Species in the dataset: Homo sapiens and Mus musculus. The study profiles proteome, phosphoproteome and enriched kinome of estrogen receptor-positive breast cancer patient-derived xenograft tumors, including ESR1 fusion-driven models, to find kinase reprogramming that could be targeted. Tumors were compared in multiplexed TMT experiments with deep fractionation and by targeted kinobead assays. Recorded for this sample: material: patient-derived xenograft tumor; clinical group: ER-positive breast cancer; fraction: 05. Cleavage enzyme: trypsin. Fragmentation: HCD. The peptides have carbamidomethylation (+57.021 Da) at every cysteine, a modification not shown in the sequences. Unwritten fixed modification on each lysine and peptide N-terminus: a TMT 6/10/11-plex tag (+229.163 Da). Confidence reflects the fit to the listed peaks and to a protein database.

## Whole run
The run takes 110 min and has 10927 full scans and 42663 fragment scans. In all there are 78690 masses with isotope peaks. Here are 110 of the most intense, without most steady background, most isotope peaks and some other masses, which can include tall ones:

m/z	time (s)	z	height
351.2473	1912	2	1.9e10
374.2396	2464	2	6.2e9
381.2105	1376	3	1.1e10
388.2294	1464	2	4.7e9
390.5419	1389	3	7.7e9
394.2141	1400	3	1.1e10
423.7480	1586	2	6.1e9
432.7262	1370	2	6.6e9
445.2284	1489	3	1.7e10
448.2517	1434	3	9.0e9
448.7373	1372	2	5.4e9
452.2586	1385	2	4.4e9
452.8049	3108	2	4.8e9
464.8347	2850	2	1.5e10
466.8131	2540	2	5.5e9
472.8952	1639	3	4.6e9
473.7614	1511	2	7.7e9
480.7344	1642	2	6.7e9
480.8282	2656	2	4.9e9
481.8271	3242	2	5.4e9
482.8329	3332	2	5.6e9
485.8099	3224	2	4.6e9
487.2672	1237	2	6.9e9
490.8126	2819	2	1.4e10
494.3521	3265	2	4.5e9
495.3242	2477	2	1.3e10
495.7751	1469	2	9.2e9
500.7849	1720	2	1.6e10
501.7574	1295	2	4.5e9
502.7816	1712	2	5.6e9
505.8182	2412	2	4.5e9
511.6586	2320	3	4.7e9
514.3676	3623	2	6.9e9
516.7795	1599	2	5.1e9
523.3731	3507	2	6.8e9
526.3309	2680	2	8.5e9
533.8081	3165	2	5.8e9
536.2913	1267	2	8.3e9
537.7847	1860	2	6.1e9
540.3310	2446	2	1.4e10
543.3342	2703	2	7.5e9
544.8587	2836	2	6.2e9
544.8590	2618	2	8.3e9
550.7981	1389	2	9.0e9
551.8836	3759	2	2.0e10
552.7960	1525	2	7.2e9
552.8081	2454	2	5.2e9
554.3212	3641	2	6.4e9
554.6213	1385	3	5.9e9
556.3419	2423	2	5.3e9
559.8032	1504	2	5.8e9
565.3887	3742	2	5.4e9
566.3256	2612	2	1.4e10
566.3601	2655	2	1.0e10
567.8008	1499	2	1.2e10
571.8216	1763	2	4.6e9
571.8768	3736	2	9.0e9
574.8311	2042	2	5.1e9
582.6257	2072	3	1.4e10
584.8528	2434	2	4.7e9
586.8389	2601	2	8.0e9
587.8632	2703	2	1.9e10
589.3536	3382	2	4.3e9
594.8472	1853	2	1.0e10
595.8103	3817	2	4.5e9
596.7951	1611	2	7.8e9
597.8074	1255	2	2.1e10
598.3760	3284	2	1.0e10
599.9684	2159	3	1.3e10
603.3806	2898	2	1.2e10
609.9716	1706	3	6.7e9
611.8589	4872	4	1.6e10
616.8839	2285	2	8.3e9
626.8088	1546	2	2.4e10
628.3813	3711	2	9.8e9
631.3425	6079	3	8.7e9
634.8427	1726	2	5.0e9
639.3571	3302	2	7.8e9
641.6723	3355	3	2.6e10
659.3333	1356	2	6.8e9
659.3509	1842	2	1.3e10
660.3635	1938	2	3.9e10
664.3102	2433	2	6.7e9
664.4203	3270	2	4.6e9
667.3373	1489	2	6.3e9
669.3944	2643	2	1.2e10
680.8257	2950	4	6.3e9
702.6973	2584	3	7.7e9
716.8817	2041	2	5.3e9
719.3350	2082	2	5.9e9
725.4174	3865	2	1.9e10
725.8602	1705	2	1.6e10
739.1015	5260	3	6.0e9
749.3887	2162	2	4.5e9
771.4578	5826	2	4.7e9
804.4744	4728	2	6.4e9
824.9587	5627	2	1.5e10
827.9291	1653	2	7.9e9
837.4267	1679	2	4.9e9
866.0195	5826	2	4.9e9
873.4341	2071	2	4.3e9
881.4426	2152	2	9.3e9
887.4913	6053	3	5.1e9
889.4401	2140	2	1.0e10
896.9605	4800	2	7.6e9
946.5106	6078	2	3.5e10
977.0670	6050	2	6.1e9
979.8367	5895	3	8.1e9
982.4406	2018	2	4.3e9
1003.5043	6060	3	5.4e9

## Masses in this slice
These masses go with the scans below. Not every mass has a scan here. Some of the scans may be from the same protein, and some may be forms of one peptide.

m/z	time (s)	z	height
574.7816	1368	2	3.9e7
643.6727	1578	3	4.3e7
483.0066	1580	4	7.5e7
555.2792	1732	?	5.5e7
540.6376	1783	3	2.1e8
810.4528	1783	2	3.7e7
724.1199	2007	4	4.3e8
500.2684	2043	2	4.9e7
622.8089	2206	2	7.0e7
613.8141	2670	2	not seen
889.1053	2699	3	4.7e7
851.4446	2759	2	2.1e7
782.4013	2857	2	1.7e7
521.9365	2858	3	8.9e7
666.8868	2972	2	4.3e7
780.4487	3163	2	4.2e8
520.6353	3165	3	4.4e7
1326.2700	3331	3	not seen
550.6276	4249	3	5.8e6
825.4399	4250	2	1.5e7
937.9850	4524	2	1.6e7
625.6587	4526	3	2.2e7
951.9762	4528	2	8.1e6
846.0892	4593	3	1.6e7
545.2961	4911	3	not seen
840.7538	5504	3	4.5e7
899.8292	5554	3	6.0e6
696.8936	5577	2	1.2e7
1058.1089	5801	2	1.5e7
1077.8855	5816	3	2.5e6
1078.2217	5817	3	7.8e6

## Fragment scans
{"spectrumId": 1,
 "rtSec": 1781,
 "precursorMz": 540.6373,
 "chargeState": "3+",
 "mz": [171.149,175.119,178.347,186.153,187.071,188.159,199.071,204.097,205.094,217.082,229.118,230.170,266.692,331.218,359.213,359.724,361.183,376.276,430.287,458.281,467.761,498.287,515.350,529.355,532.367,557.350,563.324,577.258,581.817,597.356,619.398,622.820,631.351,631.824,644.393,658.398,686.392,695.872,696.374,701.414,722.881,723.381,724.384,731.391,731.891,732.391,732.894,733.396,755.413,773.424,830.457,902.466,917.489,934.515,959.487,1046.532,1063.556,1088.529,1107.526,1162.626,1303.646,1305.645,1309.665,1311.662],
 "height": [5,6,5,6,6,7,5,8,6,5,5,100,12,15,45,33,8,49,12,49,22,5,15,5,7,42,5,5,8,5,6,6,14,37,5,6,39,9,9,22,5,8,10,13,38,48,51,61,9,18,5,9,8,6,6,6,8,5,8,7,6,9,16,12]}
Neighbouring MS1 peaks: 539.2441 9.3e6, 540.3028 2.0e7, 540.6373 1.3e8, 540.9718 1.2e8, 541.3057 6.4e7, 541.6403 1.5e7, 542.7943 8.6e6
Peptide: EVVESEGERK
Confidence: almost certain
Protein: SWI/SNF complex subunit SMARCC2 (SMARCC2, Q8TAQ2)
Annotation: 187.071 -> int(EG), 199.071 -> int(ES-H2O), 217.082 -> int(ES), 229.118 -> int(VE), 230.170 -> tag ion, 266.692 -> y(2)++, 359.213 -> b(1), 359.724 -> y(4)++, 376.276 -> y(1), 430.287 -> a(2), 458.281 -> b(2), 467.761 -> y(6)++, 515.350 -> y(2)-NH3, 529.355 -> a(3), 557.350 -> b(3), 581.817 -> y(8)++, 622.820 -> b(9)++, 631.351 -> y(9)++, 644.393 -> y(3)-NH3, 658.398 -> a(4), 686.392 -> b(4), 701.414 -> y(4)-NH3, 755.413 -> b(5)-H2O, 773.424 -> b(5), 830.457 -> y(5)-NH3, 902.466 -> b(6), 917.489 -> y(6)-NH3, 934.515 -> y(6), 959.487 -> b(7), 1046.532 -> y(7)-NH3, 1063.556 -> y(7), 1088.529 -> b(8), 1162.626 -> y(8)

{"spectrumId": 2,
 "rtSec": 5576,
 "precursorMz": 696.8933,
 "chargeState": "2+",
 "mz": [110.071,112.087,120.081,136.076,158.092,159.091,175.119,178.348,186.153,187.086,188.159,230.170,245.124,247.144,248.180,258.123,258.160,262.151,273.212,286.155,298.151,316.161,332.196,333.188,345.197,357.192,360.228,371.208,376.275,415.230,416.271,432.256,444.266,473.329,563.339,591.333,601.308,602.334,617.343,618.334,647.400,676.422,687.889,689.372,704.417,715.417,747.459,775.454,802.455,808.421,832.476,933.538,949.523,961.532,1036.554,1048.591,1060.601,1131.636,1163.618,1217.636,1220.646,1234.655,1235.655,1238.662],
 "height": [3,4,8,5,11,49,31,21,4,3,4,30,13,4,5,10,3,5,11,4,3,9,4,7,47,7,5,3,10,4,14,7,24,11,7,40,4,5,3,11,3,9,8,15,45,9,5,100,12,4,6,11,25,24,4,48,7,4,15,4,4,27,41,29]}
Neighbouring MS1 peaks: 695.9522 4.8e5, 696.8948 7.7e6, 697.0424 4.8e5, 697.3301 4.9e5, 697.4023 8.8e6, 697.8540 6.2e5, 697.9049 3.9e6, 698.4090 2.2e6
Peptide: DVFLAWVASR
Confidence: almost certain
Protein: TOX high mobility group box family member 4 (TOX4, O94842)
Annotation: 112.087 -> R-NH3 immonium, 120.081 -> F immonium, 158.092 -> y(1)-NH3, 159.091 -> W immonium, 175.119 -> y(1), 230.170 -> tag ion, 245.124 -> y(2)-NH3, 247.144 -> int(VF), 258.123 -> int(AW), 258.160 -> int(WV-CO), 262.151 -> y(2), 286.155 -> int(WV), 316.161 -> y(3)-NH3, 332.196 -> int(FLA), 333.188 -> y(3), 345.197 -> b(1), 357.192 -> int(AWV), 360.228 -> int(VFL), 371.208 -> int(LAW), 415.230 -> y(4)-NH3, 416.271 -> a(2), 432.256 -> y(4), 444.266 -> b(2), 563.339 -> a(3), 591.333 -> b(3), 601.308 -> y(5)-NH3, 618.334 -> y(5), 676.422 -> a(4), 687.889 -> prec-H2O++, 689.372 -> y(6), 704.417 -> b(4), 747.459 -> a(5), 775.454 -> b(5), 802.455 -> y(7), 933.538 -> a(6), 949.523 -> y(8), 961.532 -> b(6), 1048.591 -> y(9), 1060.601 -> b(7), 1131.636 -> b(8)

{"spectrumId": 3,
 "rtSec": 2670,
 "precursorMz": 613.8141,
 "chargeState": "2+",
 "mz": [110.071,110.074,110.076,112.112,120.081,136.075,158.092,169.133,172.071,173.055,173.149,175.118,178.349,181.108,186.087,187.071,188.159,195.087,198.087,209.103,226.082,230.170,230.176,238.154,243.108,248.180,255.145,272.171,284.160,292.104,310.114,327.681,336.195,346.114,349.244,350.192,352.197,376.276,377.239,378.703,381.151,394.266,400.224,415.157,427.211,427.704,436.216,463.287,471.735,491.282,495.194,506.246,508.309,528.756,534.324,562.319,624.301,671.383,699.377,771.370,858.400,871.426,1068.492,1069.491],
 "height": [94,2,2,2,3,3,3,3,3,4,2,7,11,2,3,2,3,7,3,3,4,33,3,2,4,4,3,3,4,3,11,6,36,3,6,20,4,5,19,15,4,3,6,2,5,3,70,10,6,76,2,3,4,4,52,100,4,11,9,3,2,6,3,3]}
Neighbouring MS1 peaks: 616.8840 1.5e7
Peptide: CYAFSPPR
Confidence: highly likely
Protein: Diacylglycerol lipase-beta (DAGLB, Q8NCG7)
Annotation: 120.081 -> F immonium, 136.075 -> Y immonium, 158.092 -> y(1)-NH3, 175.118 -> y(1), 230.170 -> tag ion, 255.145 -> y(2)-NH3, 272.171 -> y(2), 352.197 -> y(3)-NH3, 624.301 -> b(3), 771.370 -> b(4), 858.400 -> b(5)

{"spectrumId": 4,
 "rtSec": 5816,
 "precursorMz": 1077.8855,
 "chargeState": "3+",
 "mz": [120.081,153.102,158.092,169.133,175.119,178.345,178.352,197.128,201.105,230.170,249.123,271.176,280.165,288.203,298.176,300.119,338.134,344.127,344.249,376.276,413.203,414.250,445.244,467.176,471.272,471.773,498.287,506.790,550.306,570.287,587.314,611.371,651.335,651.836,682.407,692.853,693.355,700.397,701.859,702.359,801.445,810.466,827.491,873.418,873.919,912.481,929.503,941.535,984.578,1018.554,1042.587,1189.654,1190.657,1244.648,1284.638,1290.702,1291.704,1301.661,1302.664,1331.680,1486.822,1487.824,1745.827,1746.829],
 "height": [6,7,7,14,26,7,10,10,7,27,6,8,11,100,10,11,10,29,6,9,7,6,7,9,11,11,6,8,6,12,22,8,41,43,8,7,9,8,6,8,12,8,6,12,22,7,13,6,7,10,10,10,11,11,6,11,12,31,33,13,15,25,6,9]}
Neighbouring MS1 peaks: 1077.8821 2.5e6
Peptide: RELAQNASSDTPMDPVTFIQTLPSDLR
Confidence: almost certain
Protein: E3 ubiquitin-protein ligase HUWE1 (HUWE1, Q7Z6Z7)
Annotation: 120.081 -> F immonium, 158.092 -> y(1)-NH3, 169.133 -> int(PV-CO), 175.119 -> y(1), 197.128 -> int(PV), 230.170 -> tag ion, 249.123 -> int(TF), 271.176 -> y(2)-NH3, 280.165 -> int(PVT-H2O), 288.203 -> y(2), 298.176 -> int(PVT), 300.119 -> int(PSD), 344.127 -> int(PMD), 413.203 -> int(DPVT), 414.250 -> b(5)++, 445.244 -> int(PVTF), 471.272 -> b(6)++, 471.773 -> b(6)++ iso1, 498.287 -> b(2)-NH3, 506.790 -> b(7)++, 550.306 -> b(8)++, 570.287 -> y(5)-NH3, 587.314 -> y(5), 611.371 -> b(3)-NH3, 651.335 -> b(10)++, 651.836 -> b(10)++ iso1, 682.407 -> b(4)-NH3, 692.853 -> b(11)-H2O++, 693.355 -> b(11)-H2O++ iso1, 700.397 -> y(6), 701.859 -> b(11)++, 702.359 -> b(11)++ iso1, 801.445 -> y(7), 810.466 -> b(5)-NH3, 827.491 -> b(5), 873.418 -> b(14)++, 873.919 -> b(14)++ iso1, 912.481 -> y(8)-NH3, 929.503 -> y(8), 941.535 -> b(6), 1042.587 -> y(9), 1189.654 -> y(10), 1190.657 -> y(10) iso1, 1284.638 -> b(10)-NH3, 1290.702 -> y(11), 1291.704 -> y(11) iso1, 1301.661 -> b(10), 1302.664 -> b(10) iso1, 1486.822 -> y(13), 1487.824 -> y(13) iso1, 1745.827 -> b(14), 1746.829 -> b(14) iso1

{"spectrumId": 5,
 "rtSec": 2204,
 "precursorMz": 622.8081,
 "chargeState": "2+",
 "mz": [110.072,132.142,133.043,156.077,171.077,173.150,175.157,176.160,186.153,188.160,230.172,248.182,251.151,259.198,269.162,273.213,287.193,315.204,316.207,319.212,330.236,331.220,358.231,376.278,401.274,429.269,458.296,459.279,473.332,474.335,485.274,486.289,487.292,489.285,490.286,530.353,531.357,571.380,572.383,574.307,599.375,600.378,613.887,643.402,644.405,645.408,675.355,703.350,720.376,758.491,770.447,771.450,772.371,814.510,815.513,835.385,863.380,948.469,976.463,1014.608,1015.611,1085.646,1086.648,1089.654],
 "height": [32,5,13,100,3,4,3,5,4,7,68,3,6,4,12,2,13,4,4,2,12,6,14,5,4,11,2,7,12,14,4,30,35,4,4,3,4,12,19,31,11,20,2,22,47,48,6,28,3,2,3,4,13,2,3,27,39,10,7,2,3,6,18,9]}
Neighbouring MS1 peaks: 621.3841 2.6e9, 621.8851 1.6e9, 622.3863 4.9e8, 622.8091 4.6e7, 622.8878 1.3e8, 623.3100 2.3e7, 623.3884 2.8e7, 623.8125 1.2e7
Peptide: TQDECILH
Confidence: almost certain
Protein: SWI/SNF complex subunit SMARCC2 (SMARCC2, Q8TAQ2) (or a close relative)
Annotation: 110.072 -> H immonium, 133.043 -> C(cam) immonium, 156.077 -> y(1), 230.172 -> tag ion, 251.151 -> y(2)-H2O, 269.162 -> y(2), 331.220 -> b(1), 459.279 -> b(2), 574.307 -> b(3), 675.355 -> a(4), 703.350 -> b(4), 835.385 -> a(5), 863.380 -> b(5), 948.469 -> a(6), 976.463 -> b(6)

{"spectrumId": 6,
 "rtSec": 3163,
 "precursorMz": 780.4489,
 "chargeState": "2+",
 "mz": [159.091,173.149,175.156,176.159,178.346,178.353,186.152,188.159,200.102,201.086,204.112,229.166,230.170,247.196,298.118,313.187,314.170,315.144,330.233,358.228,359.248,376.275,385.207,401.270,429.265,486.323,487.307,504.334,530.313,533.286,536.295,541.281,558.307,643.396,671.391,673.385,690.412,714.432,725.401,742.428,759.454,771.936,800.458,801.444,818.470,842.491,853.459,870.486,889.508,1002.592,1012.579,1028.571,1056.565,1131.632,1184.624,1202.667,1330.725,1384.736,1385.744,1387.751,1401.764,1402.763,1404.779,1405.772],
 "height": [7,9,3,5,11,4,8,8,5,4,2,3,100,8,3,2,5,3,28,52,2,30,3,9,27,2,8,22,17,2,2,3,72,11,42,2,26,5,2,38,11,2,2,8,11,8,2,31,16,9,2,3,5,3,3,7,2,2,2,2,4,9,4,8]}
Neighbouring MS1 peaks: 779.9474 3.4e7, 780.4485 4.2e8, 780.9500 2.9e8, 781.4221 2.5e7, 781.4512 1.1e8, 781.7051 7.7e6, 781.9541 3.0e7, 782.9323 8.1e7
Peptide: QAELAQWQK
Confidence: almost certain
Protein: Cytochrome c oxidase assembly factor 3 homolog, mitochondrial (COA3, Q9Y2R0)
Annotation: 159.091 -> W immonium, 200.102 -> int(AQ), 201.086 -> int(AE), 230.170 -> tag ion, 313.187 -> int(LAQ), 314.170 -> int(AEL), 315.144 -> int(QW), 330.233 -> a(1), 358.228 -> b(1), 359.248 -> y(1)-NH3, 376.275 -> y(1), 385.207 -> int(AELA), 401.270 -> a(2), 429.265 -> b(2), 486.323 -> y(2)-H2O, 487.307 -> y(2)-NH3, 504.334 -> y(2), 530.313 -> a(3), 541.281 -> b(3)-NH3, 558.307 -> b(3), 643.396 -> a(4), 671.391 -> b(4), 673.385 -> y(3)-NH3, 690.412 -> y(3), 714.432 -> a(5), 725.401 -> b(5)-NH3, 742.428 -> b(5), 771.936 -> prec-NH3++, 800.458 -> y(4)-H2O, 801.444 -> y(4)-NH3, 818.470 -> y(4), 842.491 -> a(6), 853.459 -> b(6)-NH3, 870.486 -> b(6), 889.508 -> y(5), 1002.592 -> y(6), 1028.571 -> a(7), 1056.565 -> b(7), 1131.632 -> y(7), 1184.624 -> b(8), 1202.667 -> y(8)

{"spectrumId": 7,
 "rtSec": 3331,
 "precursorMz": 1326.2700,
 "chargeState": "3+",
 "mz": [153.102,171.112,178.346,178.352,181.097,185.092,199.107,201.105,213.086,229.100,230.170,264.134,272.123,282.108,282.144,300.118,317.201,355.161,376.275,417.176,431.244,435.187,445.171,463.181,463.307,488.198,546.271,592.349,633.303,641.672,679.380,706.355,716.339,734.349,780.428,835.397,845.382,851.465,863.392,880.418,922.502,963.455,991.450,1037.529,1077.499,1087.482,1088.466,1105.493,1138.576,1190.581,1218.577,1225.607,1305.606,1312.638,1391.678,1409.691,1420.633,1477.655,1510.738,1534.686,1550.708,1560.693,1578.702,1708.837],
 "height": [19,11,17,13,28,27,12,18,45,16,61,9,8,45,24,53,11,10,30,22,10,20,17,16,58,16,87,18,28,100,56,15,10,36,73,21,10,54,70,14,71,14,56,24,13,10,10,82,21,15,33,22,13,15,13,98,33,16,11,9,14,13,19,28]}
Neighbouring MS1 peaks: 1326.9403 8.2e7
Peptide: SNDSTEQNLSDGTPMPDSYPTTPSSTDAATSESK
Confidence: almost certain
Protein: E3 ubiquitin-protein ligase HUWE1 (HUWE1, Q7Z6Z7)
Annotation: 171.112 -> int(TP-CO), 181.097 -> int(TP-H2O), 185.092 -> int(PS), 199.107 -> int(TP), 201.105 -> int(PM-CO), 213.086 -> int(PD), 229.100 -> int(PM), 230.170 -> tag ion, 272.123 -> int(PSS), 282.108 -> int(PDS-H2O), 300.118 -> int(PDS), 317.201 -> b(1), 376.275 -> y(1), 431.244 -> b(2), 463.181 -> int(PDSY), 463.307 -> y(2), 488.198 -> int(PSSTD), 546.271 -> b(3), 592.349 -> y(3), 633.303 -> b(4), 679.380 -> y(4), 706.355 -> a(5), 716.339 -> b(5)-H2O, 734.349 -> b(5), 780.428 -> y(5), 835.397 -> a(6), 845.382 -> b(6)-H2O, 851.465 -> y(6), 863.392 -> b(6), 922.502 -> y(7), 963.455 -> a(7), 991.450 -> b(7), 1037.529 -> y(8), 1077.499 -> y(19)-NH3++, 1087.482 -> b(8)-H2O, 1088.466 -> b(8)-NH3, 1105.493 -> b(8), 1138.576 -> y(9), 1190.581 -> a(9), 1218.577 -> b(9), 1225.607 -> y(10), 1305.606 -> b(10), 1312.638 -> y(11), 1391.678 -> y(12)-H2O, 1409.691 -> y(12), 1420.633 -> b(11), 1477.655 -> b(12), 1510.738 -> y(13), 1550.708 -> a(13), 1560.693 -> b(13)-H2O, 1578.702 -> b(13), 1708.837 -> y(15)

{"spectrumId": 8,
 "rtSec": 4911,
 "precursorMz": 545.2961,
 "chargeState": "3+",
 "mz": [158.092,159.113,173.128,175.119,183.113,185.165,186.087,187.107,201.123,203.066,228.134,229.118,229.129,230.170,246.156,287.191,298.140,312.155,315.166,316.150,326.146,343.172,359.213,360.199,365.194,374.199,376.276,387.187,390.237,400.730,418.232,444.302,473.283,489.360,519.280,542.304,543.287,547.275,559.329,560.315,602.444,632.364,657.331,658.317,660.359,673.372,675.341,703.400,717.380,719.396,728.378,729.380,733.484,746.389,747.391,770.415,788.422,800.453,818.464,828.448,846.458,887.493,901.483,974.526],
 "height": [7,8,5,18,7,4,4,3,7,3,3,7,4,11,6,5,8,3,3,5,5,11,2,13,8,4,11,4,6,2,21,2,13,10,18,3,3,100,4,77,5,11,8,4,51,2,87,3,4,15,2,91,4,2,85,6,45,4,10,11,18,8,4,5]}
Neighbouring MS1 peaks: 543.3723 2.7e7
Peptide: GMELSVLDSLNAR
Confidence: almost certain
Protein: AP-3 complex subunit delta-1 (AP3D1, O14617)
Annotation: 158.092 -> y(1)-NH3, 159.113 -> int(SV-CO), 173.128 -> int(LS-CO), 175.119 -> y(1), 183.113 -> int(LS-H2O), 186.087 -> int(NA), 187.107 -> int(SV), 201.123 -> int(LS), 203.066 -> int(DS), 228.134 -> int(LN), 229.118 -> int(LD), 229.129 -> y(2)-NH3, 230.170 -> tag ion, 246.156 -> y(2), 287.191 -> b(1), 298.140 -> int(LDS-H2O), 315.166 -> int(SLN), 316.150 -> int(LDS), 343.172 -> y(3)-NH3, 360.199 -> y(3), 390.237 -> a(2), 418.232 -> b(2), 473.283 -> y(4), 519.280 -> a(3), 542.304 -> y(5)-H2O, 543.287 -> y(5)-NH3, 547.275 -> b(3), 560.315 -> y(5), 632.364 -> a(4), 657.331 -> y(6)-H2O, 658.317 -> y(6)-NH3, 660.359 -> b(4), 675.341 -> y(6), 719.396 -> a(5), 729.380 -> b(5)-H2O, 747.391 -> b(5), 770.415 -> y(7)-H2O, 788.422 -> y(7), 818.464 -> a(6), 828.448 -> b(6)-H2O, 846.458 -> b(6), 887.493 -> y(8), 974.526 -> y(9)

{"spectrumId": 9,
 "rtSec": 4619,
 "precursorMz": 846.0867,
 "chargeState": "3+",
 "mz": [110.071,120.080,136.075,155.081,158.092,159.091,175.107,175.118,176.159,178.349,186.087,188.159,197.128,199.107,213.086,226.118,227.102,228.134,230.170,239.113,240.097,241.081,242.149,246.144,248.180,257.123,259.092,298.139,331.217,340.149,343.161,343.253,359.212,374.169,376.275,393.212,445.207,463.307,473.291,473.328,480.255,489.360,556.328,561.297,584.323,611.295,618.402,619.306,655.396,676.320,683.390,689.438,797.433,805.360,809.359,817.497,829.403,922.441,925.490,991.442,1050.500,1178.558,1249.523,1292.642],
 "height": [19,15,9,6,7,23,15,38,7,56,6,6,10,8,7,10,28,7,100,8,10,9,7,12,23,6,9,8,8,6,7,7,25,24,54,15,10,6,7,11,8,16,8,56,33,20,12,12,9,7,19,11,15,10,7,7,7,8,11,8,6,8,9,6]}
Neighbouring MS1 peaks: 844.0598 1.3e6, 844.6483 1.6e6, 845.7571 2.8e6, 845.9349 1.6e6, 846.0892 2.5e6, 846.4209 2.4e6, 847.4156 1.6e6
Peptide: EPQVNQQQLQQLM(ox)DMGFTR
Confidence: highly likely
Protein: E3 ubiquitin-protein ligase HUWE1 (HUWE1, Q7Z6Z7)
Annotation: 120.080 -> F immonium, 158.092 -> y(1)-NH3, 175.118 -> y(1), 230.170 -> tag ion, 331.217 -> a(1), 359.212 -> b(1), 480.255 -> y(4), 556.328 -> a(3), 584.323 -> b(3), 611.295 -> y(5), 655.396 -> a(4), 683.390 -> b(4), 797.433 -> b(5), 809.359 -> y(7)-CH4SO, 922.441 -> y(8)-CH4SO, 925.490 -> b(6), 1050.500 -> y(9)-CH4SO, 1178.558 -> y(10)-CH4SO
Another precursor seems to contribute: M(ox)SPDEGQEELEEVQAELK [z=3] - 376.275 -> y(1), 489.360 -> y(2), 618.402 -> y(3), 676.320 -> b(4), 689.438 -> y(4), 805.360 -> b(5), 817.497 -> y(5)

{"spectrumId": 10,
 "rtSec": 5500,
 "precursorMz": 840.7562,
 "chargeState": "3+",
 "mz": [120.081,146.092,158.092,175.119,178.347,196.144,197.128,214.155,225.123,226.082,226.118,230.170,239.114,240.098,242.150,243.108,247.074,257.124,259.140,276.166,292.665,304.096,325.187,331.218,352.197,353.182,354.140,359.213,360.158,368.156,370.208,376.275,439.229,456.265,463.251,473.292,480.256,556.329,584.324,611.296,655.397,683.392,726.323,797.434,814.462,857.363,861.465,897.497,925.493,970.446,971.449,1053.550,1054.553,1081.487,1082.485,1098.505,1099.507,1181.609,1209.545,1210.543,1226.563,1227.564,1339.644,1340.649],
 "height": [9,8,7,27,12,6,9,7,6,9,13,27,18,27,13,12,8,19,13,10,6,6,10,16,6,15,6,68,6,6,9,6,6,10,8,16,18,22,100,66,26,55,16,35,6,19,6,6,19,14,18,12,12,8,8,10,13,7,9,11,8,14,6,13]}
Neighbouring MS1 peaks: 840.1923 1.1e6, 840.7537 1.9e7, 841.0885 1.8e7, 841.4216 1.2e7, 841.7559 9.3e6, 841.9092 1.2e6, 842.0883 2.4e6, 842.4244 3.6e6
Relative to scan 9, this peptide measures about 15.99 Da lighter. The peaks in common include scan 9's b(1), b(3), b(4), b(5), b(6), y(1), y(4) and y(5).
Peptide: EPQVNQQQLQQLMDMGFTR
Confidence: almost certain
Protein: E3 ubiquitin-protein ligase HUWE1 (HUWE1, Q7Z6Z7)
Annotation: 120.081 -> F immonium, 158.092 -> y(1)-NH3, 175.119 -> y(1), 214.155 -> int(QL-CO), 226.118 -> int(PQ), 230.170 -> tag ion, 242.150 -> int(QL), 243.108 -> int(NQ), 247.074 -> int(MD), 257.124 -> int(QQ), 259.140 -> y(2)-NH3, 276.166 -> y(2), 304.096 -> int(DMG), 325.187 -> int(PQV), 331.218 -> a(1), 359.213 -> b(1), 360.158 -> int(LMD), 370.208 -> int(QQL), 439.229 -> int(PQVN), 456.265 -> b(2), 480.256 -> y(4), 556.329 -> a(3), 584.324 -> b(3), 611.296 -> y(5), 655.397 -> a(4), 683.392 -> b(4), 726.323 -> y(6), 797.434 -> b(5), 857.363 -> y(7), 897.497 -> a(6), 925.493 -> b(6), 970.446 -> y(8), 1053.550 -> b(7), 1054.553 -> b(7) iso1, 1081.487 -> y(9)-NH3, 1082.485 -> y(9)-NH3 iso1, 1098.505 -> y(9), 1099.507 -> y(9) iso1, 1181.609 -> b(8), 1209.545 -> y(10)-NH3, 1210.543 -> y(10)-NH3 iso1, 1226.563 -> y(10), 1339.644 -> y(11)

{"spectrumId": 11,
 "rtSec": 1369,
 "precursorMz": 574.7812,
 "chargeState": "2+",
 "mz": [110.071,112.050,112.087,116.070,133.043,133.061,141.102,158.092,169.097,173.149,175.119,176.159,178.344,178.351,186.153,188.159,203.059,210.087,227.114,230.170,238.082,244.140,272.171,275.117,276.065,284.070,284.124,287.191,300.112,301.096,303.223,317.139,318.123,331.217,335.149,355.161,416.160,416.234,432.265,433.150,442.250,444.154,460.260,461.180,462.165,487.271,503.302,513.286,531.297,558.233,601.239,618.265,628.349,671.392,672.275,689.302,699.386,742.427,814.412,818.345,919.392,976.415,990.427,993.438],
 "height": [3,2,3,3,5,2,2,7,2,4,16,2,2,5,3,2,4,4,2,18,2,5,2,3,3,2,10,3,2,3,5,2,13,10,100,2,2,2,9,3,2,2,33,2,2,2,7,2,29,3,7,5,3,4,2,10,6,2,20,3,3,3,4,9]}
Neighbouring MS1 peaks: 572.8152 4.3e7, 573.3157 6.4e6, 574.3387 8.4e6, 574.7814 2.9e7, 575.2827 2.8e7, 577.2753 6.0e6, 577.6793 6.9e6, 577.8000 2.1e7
Peptide: TEAPADCR
Confidence: almost certain
Protein: E3 ubiquitin-protein ligase HUWE1 (HUWE1, Q7Z6Z7)
Annotation: 112.087 -> R-NH3 immonium, 133.043 -> C(cam) immonium, 141.102 -> int(AP-CO), 158.092 -> y(1)-NH3, 169.097 -> int(AP), 175.119 -> y(1), 230.170 -> tag ion, 276.065 -> int(DC), 284.124 -> int(PAD), 303.223 -> a(1), 317.139 -> y(2)-H2O, 318.123 -> y(2)-NH3, 331.217 -> b(1), 335.149 -> y(2), 355.161 -> int(APAD), 432.265 -> a(2), 433.150 -> y(3)-NH3, 442.250 -> b(2)-H2O, 444.154 -> int(PADC), 460.260 -> b(2), 503.302 -> a(3), 513.286 -> b(3)-H2O, 531.297 -> b(3), 601.239 -> y(5)-NH3, 618.265 -> y(5), 628.349 -> b(4), 671.392 -> a(5), 672.275 -> y(6)-NH3, 689.302 -> y(6), 699.386 -> b(5), 814.412 -> b(6), 818.345 -> y(7)

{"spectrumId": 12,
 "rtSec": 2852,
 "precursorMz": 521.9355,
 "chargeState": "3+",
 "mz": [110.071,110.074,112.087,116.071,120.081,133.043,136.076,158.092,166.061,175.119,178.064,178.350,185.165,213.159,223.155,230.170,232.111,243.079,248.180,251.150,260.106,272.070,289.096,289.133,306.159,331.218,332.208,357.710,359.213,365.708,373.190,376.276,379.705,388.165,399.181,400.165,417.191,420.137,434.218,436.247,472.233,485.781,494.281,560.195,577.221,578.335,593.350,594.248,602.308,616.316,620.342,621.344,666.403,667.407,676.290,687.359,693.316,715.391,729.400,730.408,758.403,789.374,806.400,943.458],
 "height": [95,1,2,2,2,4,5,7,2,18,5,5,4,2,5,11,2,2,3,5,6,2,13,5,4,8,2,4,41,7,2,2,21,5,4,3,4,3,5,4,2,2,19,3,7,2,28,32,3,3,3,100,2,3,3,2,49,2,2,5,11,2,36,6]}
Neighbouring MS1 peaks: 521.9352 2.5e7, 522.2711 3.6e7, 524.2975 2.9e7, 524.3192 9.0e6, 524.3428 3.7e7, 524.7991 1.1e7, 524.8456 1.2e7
Peptide: EYVHLVCQMR
Confidence: almost certain
Protein: E3 ubiquitin-protein ligase HUWE1 (HUWE1, Q7Z6Z7)
Annotation: 110.071 -> H immonium, 112.087 -> R-NH3 immonium, 133.043 -> C(cam) immonium, 136.076 -> Y immonium, 158.092 -> y(1)-NH3, 175.119 -> y(1), 185.165 -> int(LV-CO), 213.159 -> int(LV), 223.155 -> int(HL-CO), 230.170 -> tag ion, 232.111 -> int(VC-CO), 251.150 -> int(HL), 260.106 -> int(VC), 289.096 -> int(CQ), 289.133 -> y(2)-NH3, 306.159 -> y(2), 331.218 -> a(1), 359.213 -> b(1), 373.190 -> int(LVC), 379.705 -> b(4)++, 388.165 -> int(VCQ), 417.191 -> y(3)-NH3, 420.137 -> int(CQM), 434.218 -> y(3), 436.247 -> b(5)++, 472.233 -> y(7)++, 485.781 -> b(6)++, 494.281 -> a(2), 577.221 -> y(4)-NH3, 593.350 -> a(3), 594.248 -> y(4), 621.344 -> b(3), 676.290 -> y(5)-NH3, 693.316 -> y(5), 730.408 -> a(4), 758.403 -> b(4), 789.374 -> y(6)-NH3, 806.400 -> y(6), 943.458 -> y(7)

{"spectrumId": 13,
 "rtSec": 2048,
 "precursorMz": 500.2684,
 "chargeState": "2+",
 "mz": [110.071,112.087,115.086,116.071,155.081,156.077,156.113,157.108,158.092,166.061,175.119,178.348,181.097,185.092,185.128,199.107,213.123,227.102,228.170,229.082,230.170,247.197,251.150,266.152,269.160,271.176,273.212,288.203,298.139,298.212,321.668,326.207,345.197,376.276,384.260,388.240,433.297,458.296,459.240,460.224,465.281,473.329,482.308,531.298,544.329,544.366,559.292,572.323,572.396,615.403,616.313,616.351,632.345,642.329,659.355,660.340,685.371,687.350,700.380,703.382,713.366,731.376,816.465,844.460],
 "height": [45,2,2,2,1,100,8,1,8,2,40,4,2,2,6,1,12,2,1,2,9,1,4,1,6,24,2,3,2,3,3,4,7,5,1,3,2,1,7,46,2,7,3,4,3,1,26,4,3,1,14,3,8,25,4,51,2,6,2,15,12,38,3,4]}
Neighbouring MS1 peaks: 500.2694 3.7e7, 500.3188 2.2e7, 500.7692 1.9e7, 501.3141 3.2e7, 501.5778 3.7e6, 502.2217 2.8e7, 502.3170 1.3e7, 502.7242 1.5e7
Peptide: DDVTALH
Confidence: almost certain
Protein: Signal recognition particle subunit SRP72 (SRP72, O76094)
Annotation: 110.071 -> H immonium, 156.077 -> y(1), 185.128 -> int(AL), 230.170 -> tag ion, 251.150 -> y(2)-H2O, 269.160 -> y(2), 345.197 -> b(1), 460.224 -> b(2), 531.298 -> a(3), 559.292 -> b(3), 632.345 -> a(4), 642.329 -> b(4)-H2O, 660.340 -> b(4), 703.382 -> a(5), 713.366 -> b(5)-H2O, 731.376 -> b(5), 816.465 -> a(6), 844.460 -> b(6)

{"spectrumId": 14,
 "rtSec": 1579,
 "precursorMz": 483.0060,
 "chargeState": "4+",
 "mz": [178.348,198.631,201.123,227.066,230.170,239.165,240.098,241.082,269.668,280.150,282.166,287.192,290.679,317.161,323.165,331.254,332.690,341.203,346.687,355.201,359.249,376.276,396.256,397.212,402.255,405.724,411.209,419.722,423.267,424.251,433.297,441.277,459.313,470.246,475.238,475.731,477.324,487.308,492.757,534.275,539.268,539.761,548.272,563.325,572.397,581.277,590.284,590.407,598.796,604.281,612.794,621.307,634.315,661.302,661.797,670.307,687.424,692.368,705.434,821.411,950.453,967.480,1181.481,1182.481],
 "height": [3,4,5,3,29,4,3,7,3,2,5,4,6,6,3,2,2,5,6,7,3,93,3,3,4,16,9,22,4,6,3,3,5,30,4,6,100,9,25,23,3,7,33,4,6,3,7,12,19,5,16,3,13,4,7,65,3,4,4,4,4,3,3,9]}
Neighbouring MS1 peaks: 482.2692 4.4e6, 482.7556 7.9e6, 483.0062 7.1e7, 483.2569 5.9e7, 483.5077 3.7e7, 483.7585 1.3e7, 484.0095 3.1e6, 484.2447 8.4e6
Peptide: GHREEEQEDLTK
Confidence: almost certain
Protein: SWI/SNF complex subunit SMARCC2 (SMARCC2, Q8TAQ2)
Annotation: 230.170 -> tag ion, 239.165 -> y(2)++, 280.150 -> b(5)+++, 282.166 -> b(3)-NH3++, 287.192 -> b(1), 290.679 -> b(3)++, 323.165 -> b(6)+++, 346.687 -> b(4)-NH3++, 355.201 -> b(4)++, 359.249 -> y(1)-NH3, 376.276 -> y(1), 396.256 -> a(2), 411.209 -> b(5)-NH3++, 419.722 -> b(5)++, 424.251 -> b(2), 459.313 -> y(2)-H2O, 475.238 -> b(6)-H2O++, 475.731 -> b(6)-NH3++, 477.324 -> y(2), 539.268 -> b(7)-H2O++, 539.761 -> b(7)-NH3++, 548.272 -> b(7)++, 563.325 -> b(3)-NH3, 572.397 -> y(3)-H2O, 590.407 -> y(3), 604.281 -> b(8)-NH3++, 612.794 -> b(8)++, 661.302 -> b(9)-H2O++, 661.797 -> b(9)-NH3++, 670.307 -> b(9)++, 687.424 -> y(4)-H2O, 692.368 -> b(4)-NH3, 705.434 -> y(4), 821.411 -> b(5)-NH3, 950.453 -> b(6)-NH3, 967.480 -> b(6)

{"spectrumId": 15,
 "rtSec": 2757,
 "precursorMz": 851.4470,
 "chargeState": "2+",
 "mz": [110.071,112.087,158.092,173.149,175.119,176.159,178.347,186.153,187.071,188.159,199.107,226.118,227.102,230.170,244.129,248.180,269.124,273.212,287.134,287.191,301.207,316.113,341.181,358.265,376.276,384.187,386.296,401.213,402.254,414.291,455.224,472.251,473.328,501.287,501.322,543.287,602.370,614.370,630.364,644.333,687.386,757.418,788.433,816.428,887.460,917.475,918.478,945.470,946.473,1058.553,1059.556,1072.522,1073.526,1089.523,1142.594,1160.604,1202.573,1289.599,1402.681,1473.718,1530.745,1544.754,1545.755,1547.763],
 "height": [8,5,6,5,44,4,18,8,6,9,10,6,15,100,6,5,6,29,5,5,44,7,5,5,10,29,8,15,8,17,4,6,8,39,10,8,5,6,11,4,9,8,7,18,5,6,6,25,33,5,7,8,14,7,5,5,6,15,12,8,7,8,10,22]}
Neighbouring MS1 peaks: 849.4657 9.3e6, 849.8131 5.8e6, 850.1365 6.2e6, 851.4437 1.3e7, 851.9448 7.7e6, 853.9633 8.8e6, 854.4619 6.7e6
Peptide: ALSEGEEITAAPER
Confidence: almost certain
Protein: Cilia- and flagella-associated protein 410 (CFAP410, O43822)
Annotation: 112.087 -> R-NH3 immonium, 158.092 -> y(1)-NH3, 175.119 -> y(1), 226.118 -> int(TAA-H2O), 230.170 -> tag ion, 244.129 -> int(TAA), 273.212 -> a(1), 287.134 -> y(2)-NH3, 301.207 -> b(1), 316.113 -> int(EGE), 341.181 -> int(TAAP), 384.187 -> y(3)-NH3, 386.296 -> a(2), 401.213 -> y(3), 414.291 -> b(2), 455.224 -> y(4)-NH3, 472.251 -> y(4), 473.328 -> a(3), 501.322 -> b(3), 543.287 -> y(5), 602.370 -> a(4), 630.364 -> b(4), 644.333 -> y(6), 687.386 -> b(5), 757.418 -> y(7), 788.433 -> a(6), 816.428 -> b(6), 917.475 -> a(7), 918.478 -> a(7) iso1, 945.470 -> b(7), 1058.553 -> b(8), 1072.522 -> y(10)

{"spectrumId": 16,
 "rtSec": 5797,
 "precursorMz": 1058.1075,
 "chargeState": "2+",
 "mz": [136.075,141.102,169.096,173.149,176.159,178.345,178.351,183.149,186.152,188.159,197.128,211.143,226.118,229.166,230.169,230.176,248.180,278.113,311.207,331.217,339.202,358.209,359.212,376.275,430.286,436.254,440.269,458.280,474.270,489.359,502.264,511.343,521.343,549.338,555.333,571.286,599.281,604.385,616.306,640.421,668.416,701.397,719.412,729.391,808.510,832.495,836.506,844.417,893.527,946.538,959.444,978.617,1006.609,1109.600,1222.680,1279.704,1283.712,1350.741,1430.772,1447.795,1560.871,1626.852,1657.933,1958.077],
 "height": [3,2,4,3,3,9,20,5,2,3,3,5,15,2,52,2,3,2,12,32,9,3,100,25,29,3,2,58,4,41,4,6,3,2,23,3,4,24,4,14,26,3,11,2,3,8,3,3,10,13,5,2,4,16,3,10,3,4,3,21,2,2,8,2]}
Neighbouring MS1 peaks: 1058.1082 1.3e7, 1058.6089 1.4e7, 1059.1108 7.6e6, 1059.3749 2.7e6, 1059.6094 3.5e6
Peptide: EVPLPAGIYNLDDLK
Confidence: almost certain
Protein: General transcription and DNA repair factor IIH helicase subunit XPD (ERCC2, P18074)
Annotation: 136.075 -> Y immonium, 141.102 -> int(PA-CO), 169.096 -> int(PA), 183.149 -> int(PL-CO), 197.128 -> int(VP), 211.143 -> int(PL), 226.118 -> int(PAG), 230.169 -> tag ion, 278.113 -> int(YN), 331.217 -> a(1), 339.202 -> int(LPAG), 359.212 -> b(1), 376.275 -> y(1), 430.286 -> a(2), 436.254 -> int(PLPAG), 440.269 -> b(2)-H2O, 458.280 -> b(2), 489.359 -> y(2), 502.264 -> int(PAGIY), 549.338 -> int(PLPAGI), 555.333 -> b(3), 604.385 -> y(3), 616.306 -> int(PAGIYN), 640.421 -> a(4), 668.416 -> b(4), 701.397 -> y(4)-H2O, 719.412 -> y(4), 808.510 -> a(6), 832.495 -> y(5), 836.506 -> b(6), 893.527 -> b(7), 946.538 -> y(6), 978.617 -> a(8), 1006.609 -> b(8), 1109.600 -> y(7), 1222.680 -> y(8), 1279.704 -> y(9), 1283.712 -> b(10), 1350.741 -> y(10), 1430.772 -> y(11)-NH3, 1447.795 -> y(11), 1560.871 -> y(12), 1626.852 -> b(13), 1657.933 -> y(13)

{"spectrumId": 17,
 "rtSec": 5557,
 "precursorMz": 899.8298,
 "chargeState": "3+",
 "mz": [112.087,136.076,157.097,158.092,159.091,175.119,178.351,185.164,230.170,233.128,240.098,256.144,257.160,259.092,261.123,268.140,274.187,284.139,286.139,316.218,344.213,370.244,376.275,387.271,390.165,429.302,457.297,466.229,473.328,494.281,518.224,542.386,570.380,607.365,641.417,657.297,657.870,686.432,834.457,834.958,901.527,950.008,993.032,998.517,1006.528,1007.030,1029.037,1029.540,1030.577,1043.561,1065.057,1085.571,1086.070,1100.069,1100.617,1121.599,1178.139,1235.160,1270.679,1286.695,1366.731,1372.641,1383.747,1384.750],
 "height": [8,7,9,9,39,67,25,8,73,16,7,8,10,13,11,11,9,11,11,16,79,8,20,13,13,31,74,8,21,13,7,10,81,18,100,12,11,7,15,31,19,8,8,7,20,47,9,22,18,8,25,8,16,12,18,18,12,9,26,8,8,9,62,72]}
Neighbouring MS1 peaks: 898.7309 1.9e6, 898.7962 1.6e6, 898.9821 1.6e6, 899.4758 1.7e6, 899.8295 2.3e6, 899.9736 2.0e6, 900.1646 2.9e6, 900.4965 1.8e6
Peptide: NLLAPYEQRPWAQTNWILVR
Confidence: almost certain
Protein: E3 ubiquitin-protein ligase RNF123 (RNF123, Q5XPI4)
Annotation: 112.087 -> R-NH3 immonium, 136.076 -> Y immonium, 158.092 -> y(1)-NH3, 159.091 -> W immonium, 175.119 -> y(1), 230.170 -> tag ion, 233.128 -> int(PY-CO), 256.144 -> int(PW-CO), 257.160 -> y(2)-NH3, 261.123 -> int(PY), 274.187 -> y(2), 284.139 -> int(PW), 316.218 -> a(1), 344.213 -> b(1), 370.244 -> y(3)-NH3, 387.271 -> y(3), 390.165 -> int(PYE), 429.302 -> a(2), 457.297 -> b(2), 518.224 -> int(PYEQ), 542.386 -> a(3), 570.380 -> b(3), 641.417 -> b(4), 657.870 -> b(9)++, 686.432 -> y(5), 834.457 -> y(13)++, 834.958 -> b(12)++, 901.527 -> b(6), 1006.528 -> b(15)++, 1007.030 -> b(15)++ iso1, 1029.037 -> y(16)++, 1029.540 -> y(16)++ iso1, 1030.577 -> b(7), 1100.617 -> y(9), 1286.695 -> y(10), 1366.731 -> y(11)-NH3, 1383.747 -> y(11), 1384.750 -> y(11) iso1

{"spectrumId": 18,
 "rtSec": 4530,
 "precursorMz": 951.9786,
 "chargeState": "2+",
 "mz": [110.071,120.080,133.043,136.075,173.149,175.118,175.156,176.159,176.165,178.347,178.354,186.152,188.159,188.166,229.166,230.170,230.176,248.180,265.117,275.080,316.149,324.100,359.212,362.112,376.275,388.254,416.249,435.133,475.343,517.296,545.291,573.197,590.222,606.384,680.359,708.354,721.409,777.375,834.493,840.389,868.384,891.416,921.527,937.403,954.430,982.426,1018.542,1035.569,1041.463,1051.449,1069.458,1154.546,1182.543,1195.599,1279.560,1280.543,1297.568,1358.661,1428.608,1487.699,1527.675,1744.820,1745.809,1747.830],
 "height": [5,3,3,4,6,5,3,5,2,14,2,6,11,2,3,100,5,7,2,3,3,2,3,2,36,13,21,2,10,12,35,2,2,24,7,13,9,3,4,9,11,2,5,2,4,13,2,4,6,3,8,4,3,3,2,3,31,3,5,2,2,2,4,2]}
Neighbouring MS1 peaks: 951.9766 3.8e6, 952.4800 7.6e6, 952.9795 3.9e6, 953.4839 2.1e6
Peptide: WEYCNSLDMVK
Confidence: almost certain
Protein: TBC1 domain family member 2B (TBC1D2B, Q9UPU7)
Annotation: 133.043 -> C(cam) immonium, 136.075 -> Y immonium, 230.170 -> tag ion, 275.080 -> int(CN), 316.149 -> int(SLD), 324.100 -> int(YC), 362.112 -> int(CNS), 376.275 -> y(1), 388.254 -> a(1), 416.249 -> b(1), 475.343 -> y(2), 517.296 -> a(2), 545.291 -> b(2), 606.384 -> y(3), 680.359 -> a(3), 708.354 -> b(3), 721.409 -> y(4), 834.493 -> y(5), 840.389 -> a(4), 868.384 -> b(4), 921.527 -> y(6), 954.430 -> a(5), 982.426 -> b(5), 1018.542 -> y(7)-NH3, 1035.569 -> y(7), 1041.463 -> a(6), 1051.449 -> b(6)-H2O, 1069.458 -> b(6), 1154.546 -> a(7), 1182.543 -> b(7), 1195.599 -> y(8), 1279.560 -> b(8)-H2O, 1280.543 -> b(8)-NH3, 1297.568 -> b(8), 1358.661 -> y(9), 1428.608 -> b(9), 1487.699 -> y(10), 1527.675 -> b(10)

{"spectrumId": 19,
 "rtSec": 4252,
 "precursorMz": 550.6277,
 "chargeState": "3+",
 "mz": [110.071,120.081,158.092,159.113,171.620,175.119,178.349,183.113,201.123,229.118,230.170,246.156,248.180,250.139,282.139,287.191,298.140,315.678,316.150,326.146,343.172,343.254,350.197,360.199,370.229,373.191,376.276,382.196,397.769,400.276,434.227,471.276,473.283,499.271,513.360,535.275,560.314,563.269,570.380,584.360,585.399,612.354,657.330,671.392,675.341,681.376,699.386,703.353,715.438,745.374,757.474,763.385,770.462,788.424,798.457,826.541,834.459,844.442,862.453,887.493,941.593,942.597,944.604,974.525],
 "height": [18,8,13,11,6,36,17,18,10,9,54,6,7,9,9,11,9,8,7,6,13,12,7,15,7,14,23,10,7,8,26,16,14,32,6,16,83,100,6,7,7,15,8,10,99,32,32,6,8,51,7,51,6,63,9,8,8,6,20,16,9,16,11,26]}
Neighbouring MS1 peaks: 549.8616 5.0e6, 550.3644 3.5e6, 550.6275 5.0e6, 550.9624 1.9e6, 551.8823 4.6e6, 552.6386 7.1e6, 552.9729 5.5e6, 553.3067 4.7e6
Compared with scan 8, the neutral mass is about 15.99 Da heavier. Recurring here: scan 8's y(2), y(3), y(4), y(5), y(6), y(7), y(8) and y(9). Moved by the same mass: scan 8's b(2) to 434.227, b(3) to 563.269, b(5) to 763.385, b(6) to 862.453.
Peptide: GM(ox)ELSVLDSLNAR
Confidence: almost certain
Protein: AP-3 complex subunit delta-1 (AP3D1, O14617)
Annotation: 158.092 -> y(1)-NH3, 175.119 -> y(1), 183.113 -> int(LS-H2O), 201.123 -> int(LS), 229.118 -> int(LD), 230.170 -> tag ion, 246.156 -> y(2), 287.191 -> b(1), 298.140 -> int(LDS-H2O), 316.150 -> int(LDS), 343.172 -> y(3)-NH3, 360.199 -> y(3), 370.229 -> b(2)-CH4SO, 434.227 -> b(2), 473.283 -> y(4), 499.271 -> b(3)-CH4SO, 535.275 -> a(3), 560.314 -> y(5), 563.269 -> b(3), 612.354 -> b(4)-CH4SO, 657.330 -> y(6)-H2O, 675.341 -> y(6), 699.386 -> b(5)-CH4SO, 745.374 -> b(5)-H2O, 763.385 -> b(5), 788.424 -> y(7), 798.457 -> b(6)-CH4SO, 834.459 -> a(6), 844.442 -> b(6)-H2O, 862.453 -> b(6), 887.493 -> y(8), 974.525 -> y(9)

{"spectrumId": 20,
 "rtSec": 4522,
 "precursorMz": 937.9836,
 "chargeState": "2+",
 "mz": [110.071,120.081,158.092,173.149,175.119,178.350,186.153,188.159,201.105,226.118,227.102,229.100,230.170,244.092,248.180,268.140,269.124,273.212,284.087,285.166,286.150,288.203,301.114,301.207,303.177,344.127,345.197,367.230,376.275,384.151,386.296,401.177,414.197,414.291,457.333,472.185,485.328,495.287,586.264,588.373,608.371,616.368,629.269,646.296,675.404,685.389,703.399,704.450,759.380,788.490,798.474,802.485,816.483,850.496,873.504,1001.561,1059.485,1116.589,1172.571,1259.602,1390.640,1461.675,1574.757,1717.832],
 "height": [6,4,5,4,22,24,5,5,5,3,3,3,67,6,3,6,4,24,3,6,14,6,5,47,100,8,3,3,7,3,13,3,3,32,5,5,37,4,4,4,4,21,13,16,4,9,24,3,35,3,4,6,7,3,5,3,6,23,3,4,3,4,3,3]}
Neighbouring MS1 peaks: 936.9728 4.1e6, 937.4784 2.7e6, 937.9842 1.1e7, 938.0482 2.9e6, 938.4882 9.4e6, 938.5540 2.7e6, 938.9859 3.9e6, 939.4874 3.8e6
Peptide: AIAMSLGQDIPMDQR
Confidence: almost certain
Protein: E3 ubiquitin-protein ligase HUWE1 (HUWE1, Q7Z6Z7)
Annotation: 158.092 -> y(1)-NH3, 175.119 -> y(1), 201.105 -> int(PM-CO), 229.100 -> int(PM), 230.170 -> tag ion, 244.092 -> int(QD), 273.212 -> a(1), 285.166 -> y(2)-H2O, 286.150 -> y(2)-NH3, 301.114 -> int(GQD), 301.207 -> b(1), 303.177 -> y(2), 344.127 -> int(PMD), 386.296 -> a(2), 401.177 -> y(3)-NH3, 414.197 -> int(LGQD), 414.291 -> b(2), 457.333 -> a(3), 472.185 -> int(PMDQ), 485.328 -> b(3), 588.373 -> a(4), 616.368 -> b(4), 629.269 -> y(5)-NH3, 646.296 -> y(5), 675.404 -> a(5), 685.389 -> b(5)-H2O, 703.399 -> b(5), 759.380 -> y(6), 788.490 -> a(6), 798.474 -> b(6)-H2O, 816.483 -> b(6), 873.504 -> b(7), 1001.561 -> b(8), 1059.485 -> y(9), 1116.589 -> b(9), 1172.571 -> y(10), 1259.602 -> y(11), 1390.640 -> y(12), 1461.675 -> y(13), 1574.757 -> y(14)

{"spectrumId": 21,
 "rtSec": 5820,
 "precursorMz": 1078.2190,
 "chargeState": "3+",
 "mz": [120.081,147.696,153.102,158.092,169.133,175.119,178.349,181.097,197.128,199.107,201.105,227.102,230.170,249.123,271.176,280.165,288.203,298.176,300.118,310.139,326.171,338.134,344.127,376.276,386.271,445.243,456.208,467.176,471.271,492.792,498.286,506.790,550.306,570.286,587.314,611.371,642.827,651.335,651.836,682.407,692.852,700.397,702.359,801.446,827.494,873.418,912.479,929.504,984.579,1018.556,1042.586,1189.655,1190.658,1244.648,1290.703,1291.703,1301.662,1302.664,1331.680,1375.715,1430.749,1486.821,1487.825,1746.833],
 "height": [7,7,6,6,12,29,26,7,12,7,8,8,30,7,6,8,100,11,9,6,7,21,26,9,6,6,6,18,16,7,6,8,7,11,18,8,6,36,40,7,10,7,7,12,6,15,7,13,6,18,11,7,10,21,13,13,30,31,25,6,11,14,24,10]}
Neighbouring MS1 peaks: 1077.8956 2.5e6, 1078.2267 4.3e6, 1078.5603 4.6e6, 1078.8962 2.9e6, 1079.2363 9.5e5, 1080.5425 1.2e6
Peptide: RELAQNASSDTPMDPVTFIQTLPSDLR picked at isotope +1
Confidence: almost certain
Protein: E3 ubiquitin-protein ligase HUWE1 (HUWE1, Q7Z6Z7)
Annotation: 120.081 -> F immonium, 158.092 -> y(1)-NH3, 169.133 -> int(PV-CO), 175.119 -> y(1), 181.097 -> int(TP-H2O), 197.128 -> int(PV), 199.107 -> int(TP), 230.170 -> tag ion, 249.123 -> int(TF), 271.176 -> y(2)-NH3, 280.165 -> int(PVT-H2O), 288.203 -> y(2), 298.176 -> int(PVT), 300.118 -> int(PSD), 344.127 -> int(PMD), 386.271 -> b(1), 445.243 -> int(PVTF), 471.271 -> b(6)++, 498.286 -> b(2)-NH3, 506.790 -> b(7)++, 550.306 -> b(8)++, 570.286 -> y(5)-NH3, 587.314 -> y(5), 611.371 -> b(3)-NH3, 642.827 -> b(10)-NH3++, 651.335 -> b(10)++, 651.836 -> b(10)++ iso1, 682.407 -> b(4)-NH3, 692.852 -> b(11)-H2O++, 700.397 -> y(6), 801.446 -> y(7), 827.494 -> b(5), 873.418 -> b(14)++, 912.479 -> y(8)-NH3, 929.504 -> y(8), 1042.586 -> y(9), 1189.655 -> y(10), 1190.658 -> y(10) iso1, 1290.703 -> y(11), 1291.703 -> y(11) iso1, 1301.662 -> b(10), 1302.664 -> b(10) iso1, 1486.821 -> y(13), 1487.825 -> y(13) iso1

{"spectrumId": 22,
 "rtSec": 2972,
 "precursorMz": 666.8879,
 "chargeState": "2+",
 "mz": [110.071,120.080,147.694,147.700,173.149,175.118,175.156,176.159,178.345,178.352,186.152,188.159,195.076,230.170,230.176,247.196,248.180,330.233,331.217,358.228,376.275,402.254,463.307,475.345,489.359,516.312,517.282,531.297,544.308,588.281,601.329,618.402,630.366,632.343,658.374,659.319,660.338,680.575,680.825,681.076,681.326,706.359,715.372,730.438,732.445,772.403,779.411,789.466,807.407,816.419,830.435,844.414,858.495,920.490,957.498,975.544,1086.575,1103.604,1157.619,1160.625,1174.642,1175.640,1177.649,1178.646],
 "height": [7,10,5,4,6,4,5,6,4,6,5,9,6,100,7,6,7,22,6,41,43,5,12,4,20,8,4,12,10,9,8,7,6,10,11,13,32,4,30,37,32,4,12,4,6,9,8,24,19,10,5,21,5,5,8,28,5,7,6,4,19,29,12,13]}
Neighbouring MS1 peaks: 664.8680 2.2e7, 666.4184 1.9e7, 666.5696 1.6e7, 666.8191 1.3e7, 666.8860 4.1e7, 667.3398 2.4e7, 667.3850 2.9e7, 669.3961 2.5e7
Peptide: QWGNELK
Confidence: almost certain
Protein: TBC1 domain family member 2B (TBC1D2B, Q9UPU7)
Annotation: 230.170 -> tag ion, 330.233 -> a(1), 358.228 -> b(1), 376.275 -> y(1), 489.359 -> y(2), 516.312 -> a(2), 544.308 -> b(2), 601.329 -> b(3), 618.402 -> y(3), 658.374 -> prec-NH3++, 715.372 -> b(4), 732.445 -> y(4), 789.466 -> y(5), 816.419 -> a(5), 844.414 -> b(5), 957.498 -> b(6), 975.544 -> y(6)

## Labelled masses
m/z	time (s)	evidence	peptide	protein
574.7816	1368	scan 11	TEAPADCR	HUWE1
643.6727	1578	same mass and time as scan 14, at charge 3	GHREEEQEDLTK	SMARCC2
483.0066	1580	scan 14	GHREEEQEDLTK	SMARCC2
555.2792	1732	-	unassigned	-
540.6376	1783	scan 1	EVVESEGERK	SMARCC2
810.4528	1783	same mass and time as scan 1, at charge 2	EVVESEGERK	SMARCC2
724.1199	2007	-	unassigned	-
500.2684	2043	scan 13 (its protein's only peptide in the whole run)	DDVTALH	SRP72 (rests on one peptide)
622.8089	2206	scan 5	TQDECILH	SMARCC2 (or a close relative)
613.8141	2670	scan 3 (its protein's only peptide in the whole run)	CYAFSPPR	DAGLB (rests on one peptide)
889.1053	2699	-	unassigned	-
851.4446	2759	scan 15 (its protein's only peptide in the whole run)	ALSEGEEITAAPER	CFAP410 (rests on one peptide)
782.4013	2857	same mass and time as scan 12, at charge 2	EYVHLVCQMR	HUWE1
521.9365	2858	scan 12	EYVHLVCQMR	HUWE1
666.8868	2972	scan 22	QWGNELK	TBC1D2B
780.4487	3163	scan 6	QAELAQWQK	COA3
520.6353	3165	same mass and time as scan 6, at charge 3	QAELAQWQK	COA3
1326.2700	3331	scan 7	SNDSTEQNLSDGTPMPDSYPTTPSSTDAATSESK	HUWE1
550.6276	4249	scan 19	GM(ox)ELSVLDSLNAR	AP3D1
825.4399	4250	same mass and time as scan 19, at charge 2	GM(ox)ELSVLDSLNAR	AP3D1
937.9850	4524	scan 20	AIAMSLGQDIPMDQR	HUWE1
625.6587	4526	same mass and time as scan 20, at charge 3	AIAMSLGQDIPMDQR	HUWE1
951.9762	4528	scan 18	WEYCNSLDMVK	TBC1D2B
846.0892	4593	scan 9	EPQVNQQQLQQLM(ox)DMGFTR	HUWE1
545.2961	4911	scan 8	GMELSVLDSLNAR	AP3D1
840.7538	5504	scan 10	EPQVNQQQLQQLMDMGFTR	HUWE1
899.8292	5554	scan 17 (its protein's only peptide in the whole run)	NLLAPYEQRPWAQTNWILVR	RNF123 (rests on one peptide)
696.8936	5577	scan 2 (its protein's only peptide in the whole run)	DVFLAWVASR	TOX4 (rests on one peptide)
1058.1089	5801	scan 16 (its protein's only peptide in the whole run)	EVPLPAGIYNLDDLK	ERCC2 (rests on one peptide)
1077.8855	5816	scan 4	RELAQNASSDTPMDPVTFIQTLPSDLR	HUWE1
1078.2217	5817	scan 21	RELAQNASSDTPMDPVTFIQTLPSDLR picked at isotope +1	HUWE1

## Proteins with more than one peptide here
- Scans 1, 5 and 14: 3 peptides of SWI/SNF complex subunit SMARCC2 (SMARCC2, Q8TAQ2). These scans cover residues 330-341, 631-638 and 837-846 of its 1214 residues. 1 of the peptides could also come from a close relative.
- Scans 4, 7, 9, 10, 11, 12, 20 and 21: 6 peptides of E3 ubiquitin-protein ligase HUWE1 (HUWE1, Q7Z6Z7). These scans cover residues 13-20, 1314-1332, 1378-1392, 2726-2759, 3044-3070 and 4205-4214 of its 4374 residues.
- Scans 18 and 22: 2 peptides of TBC1 domain family member 2B (TBC1D2B, Q9UPU7). These scans cover residues 139-149 and 222-228 of its 963 residues.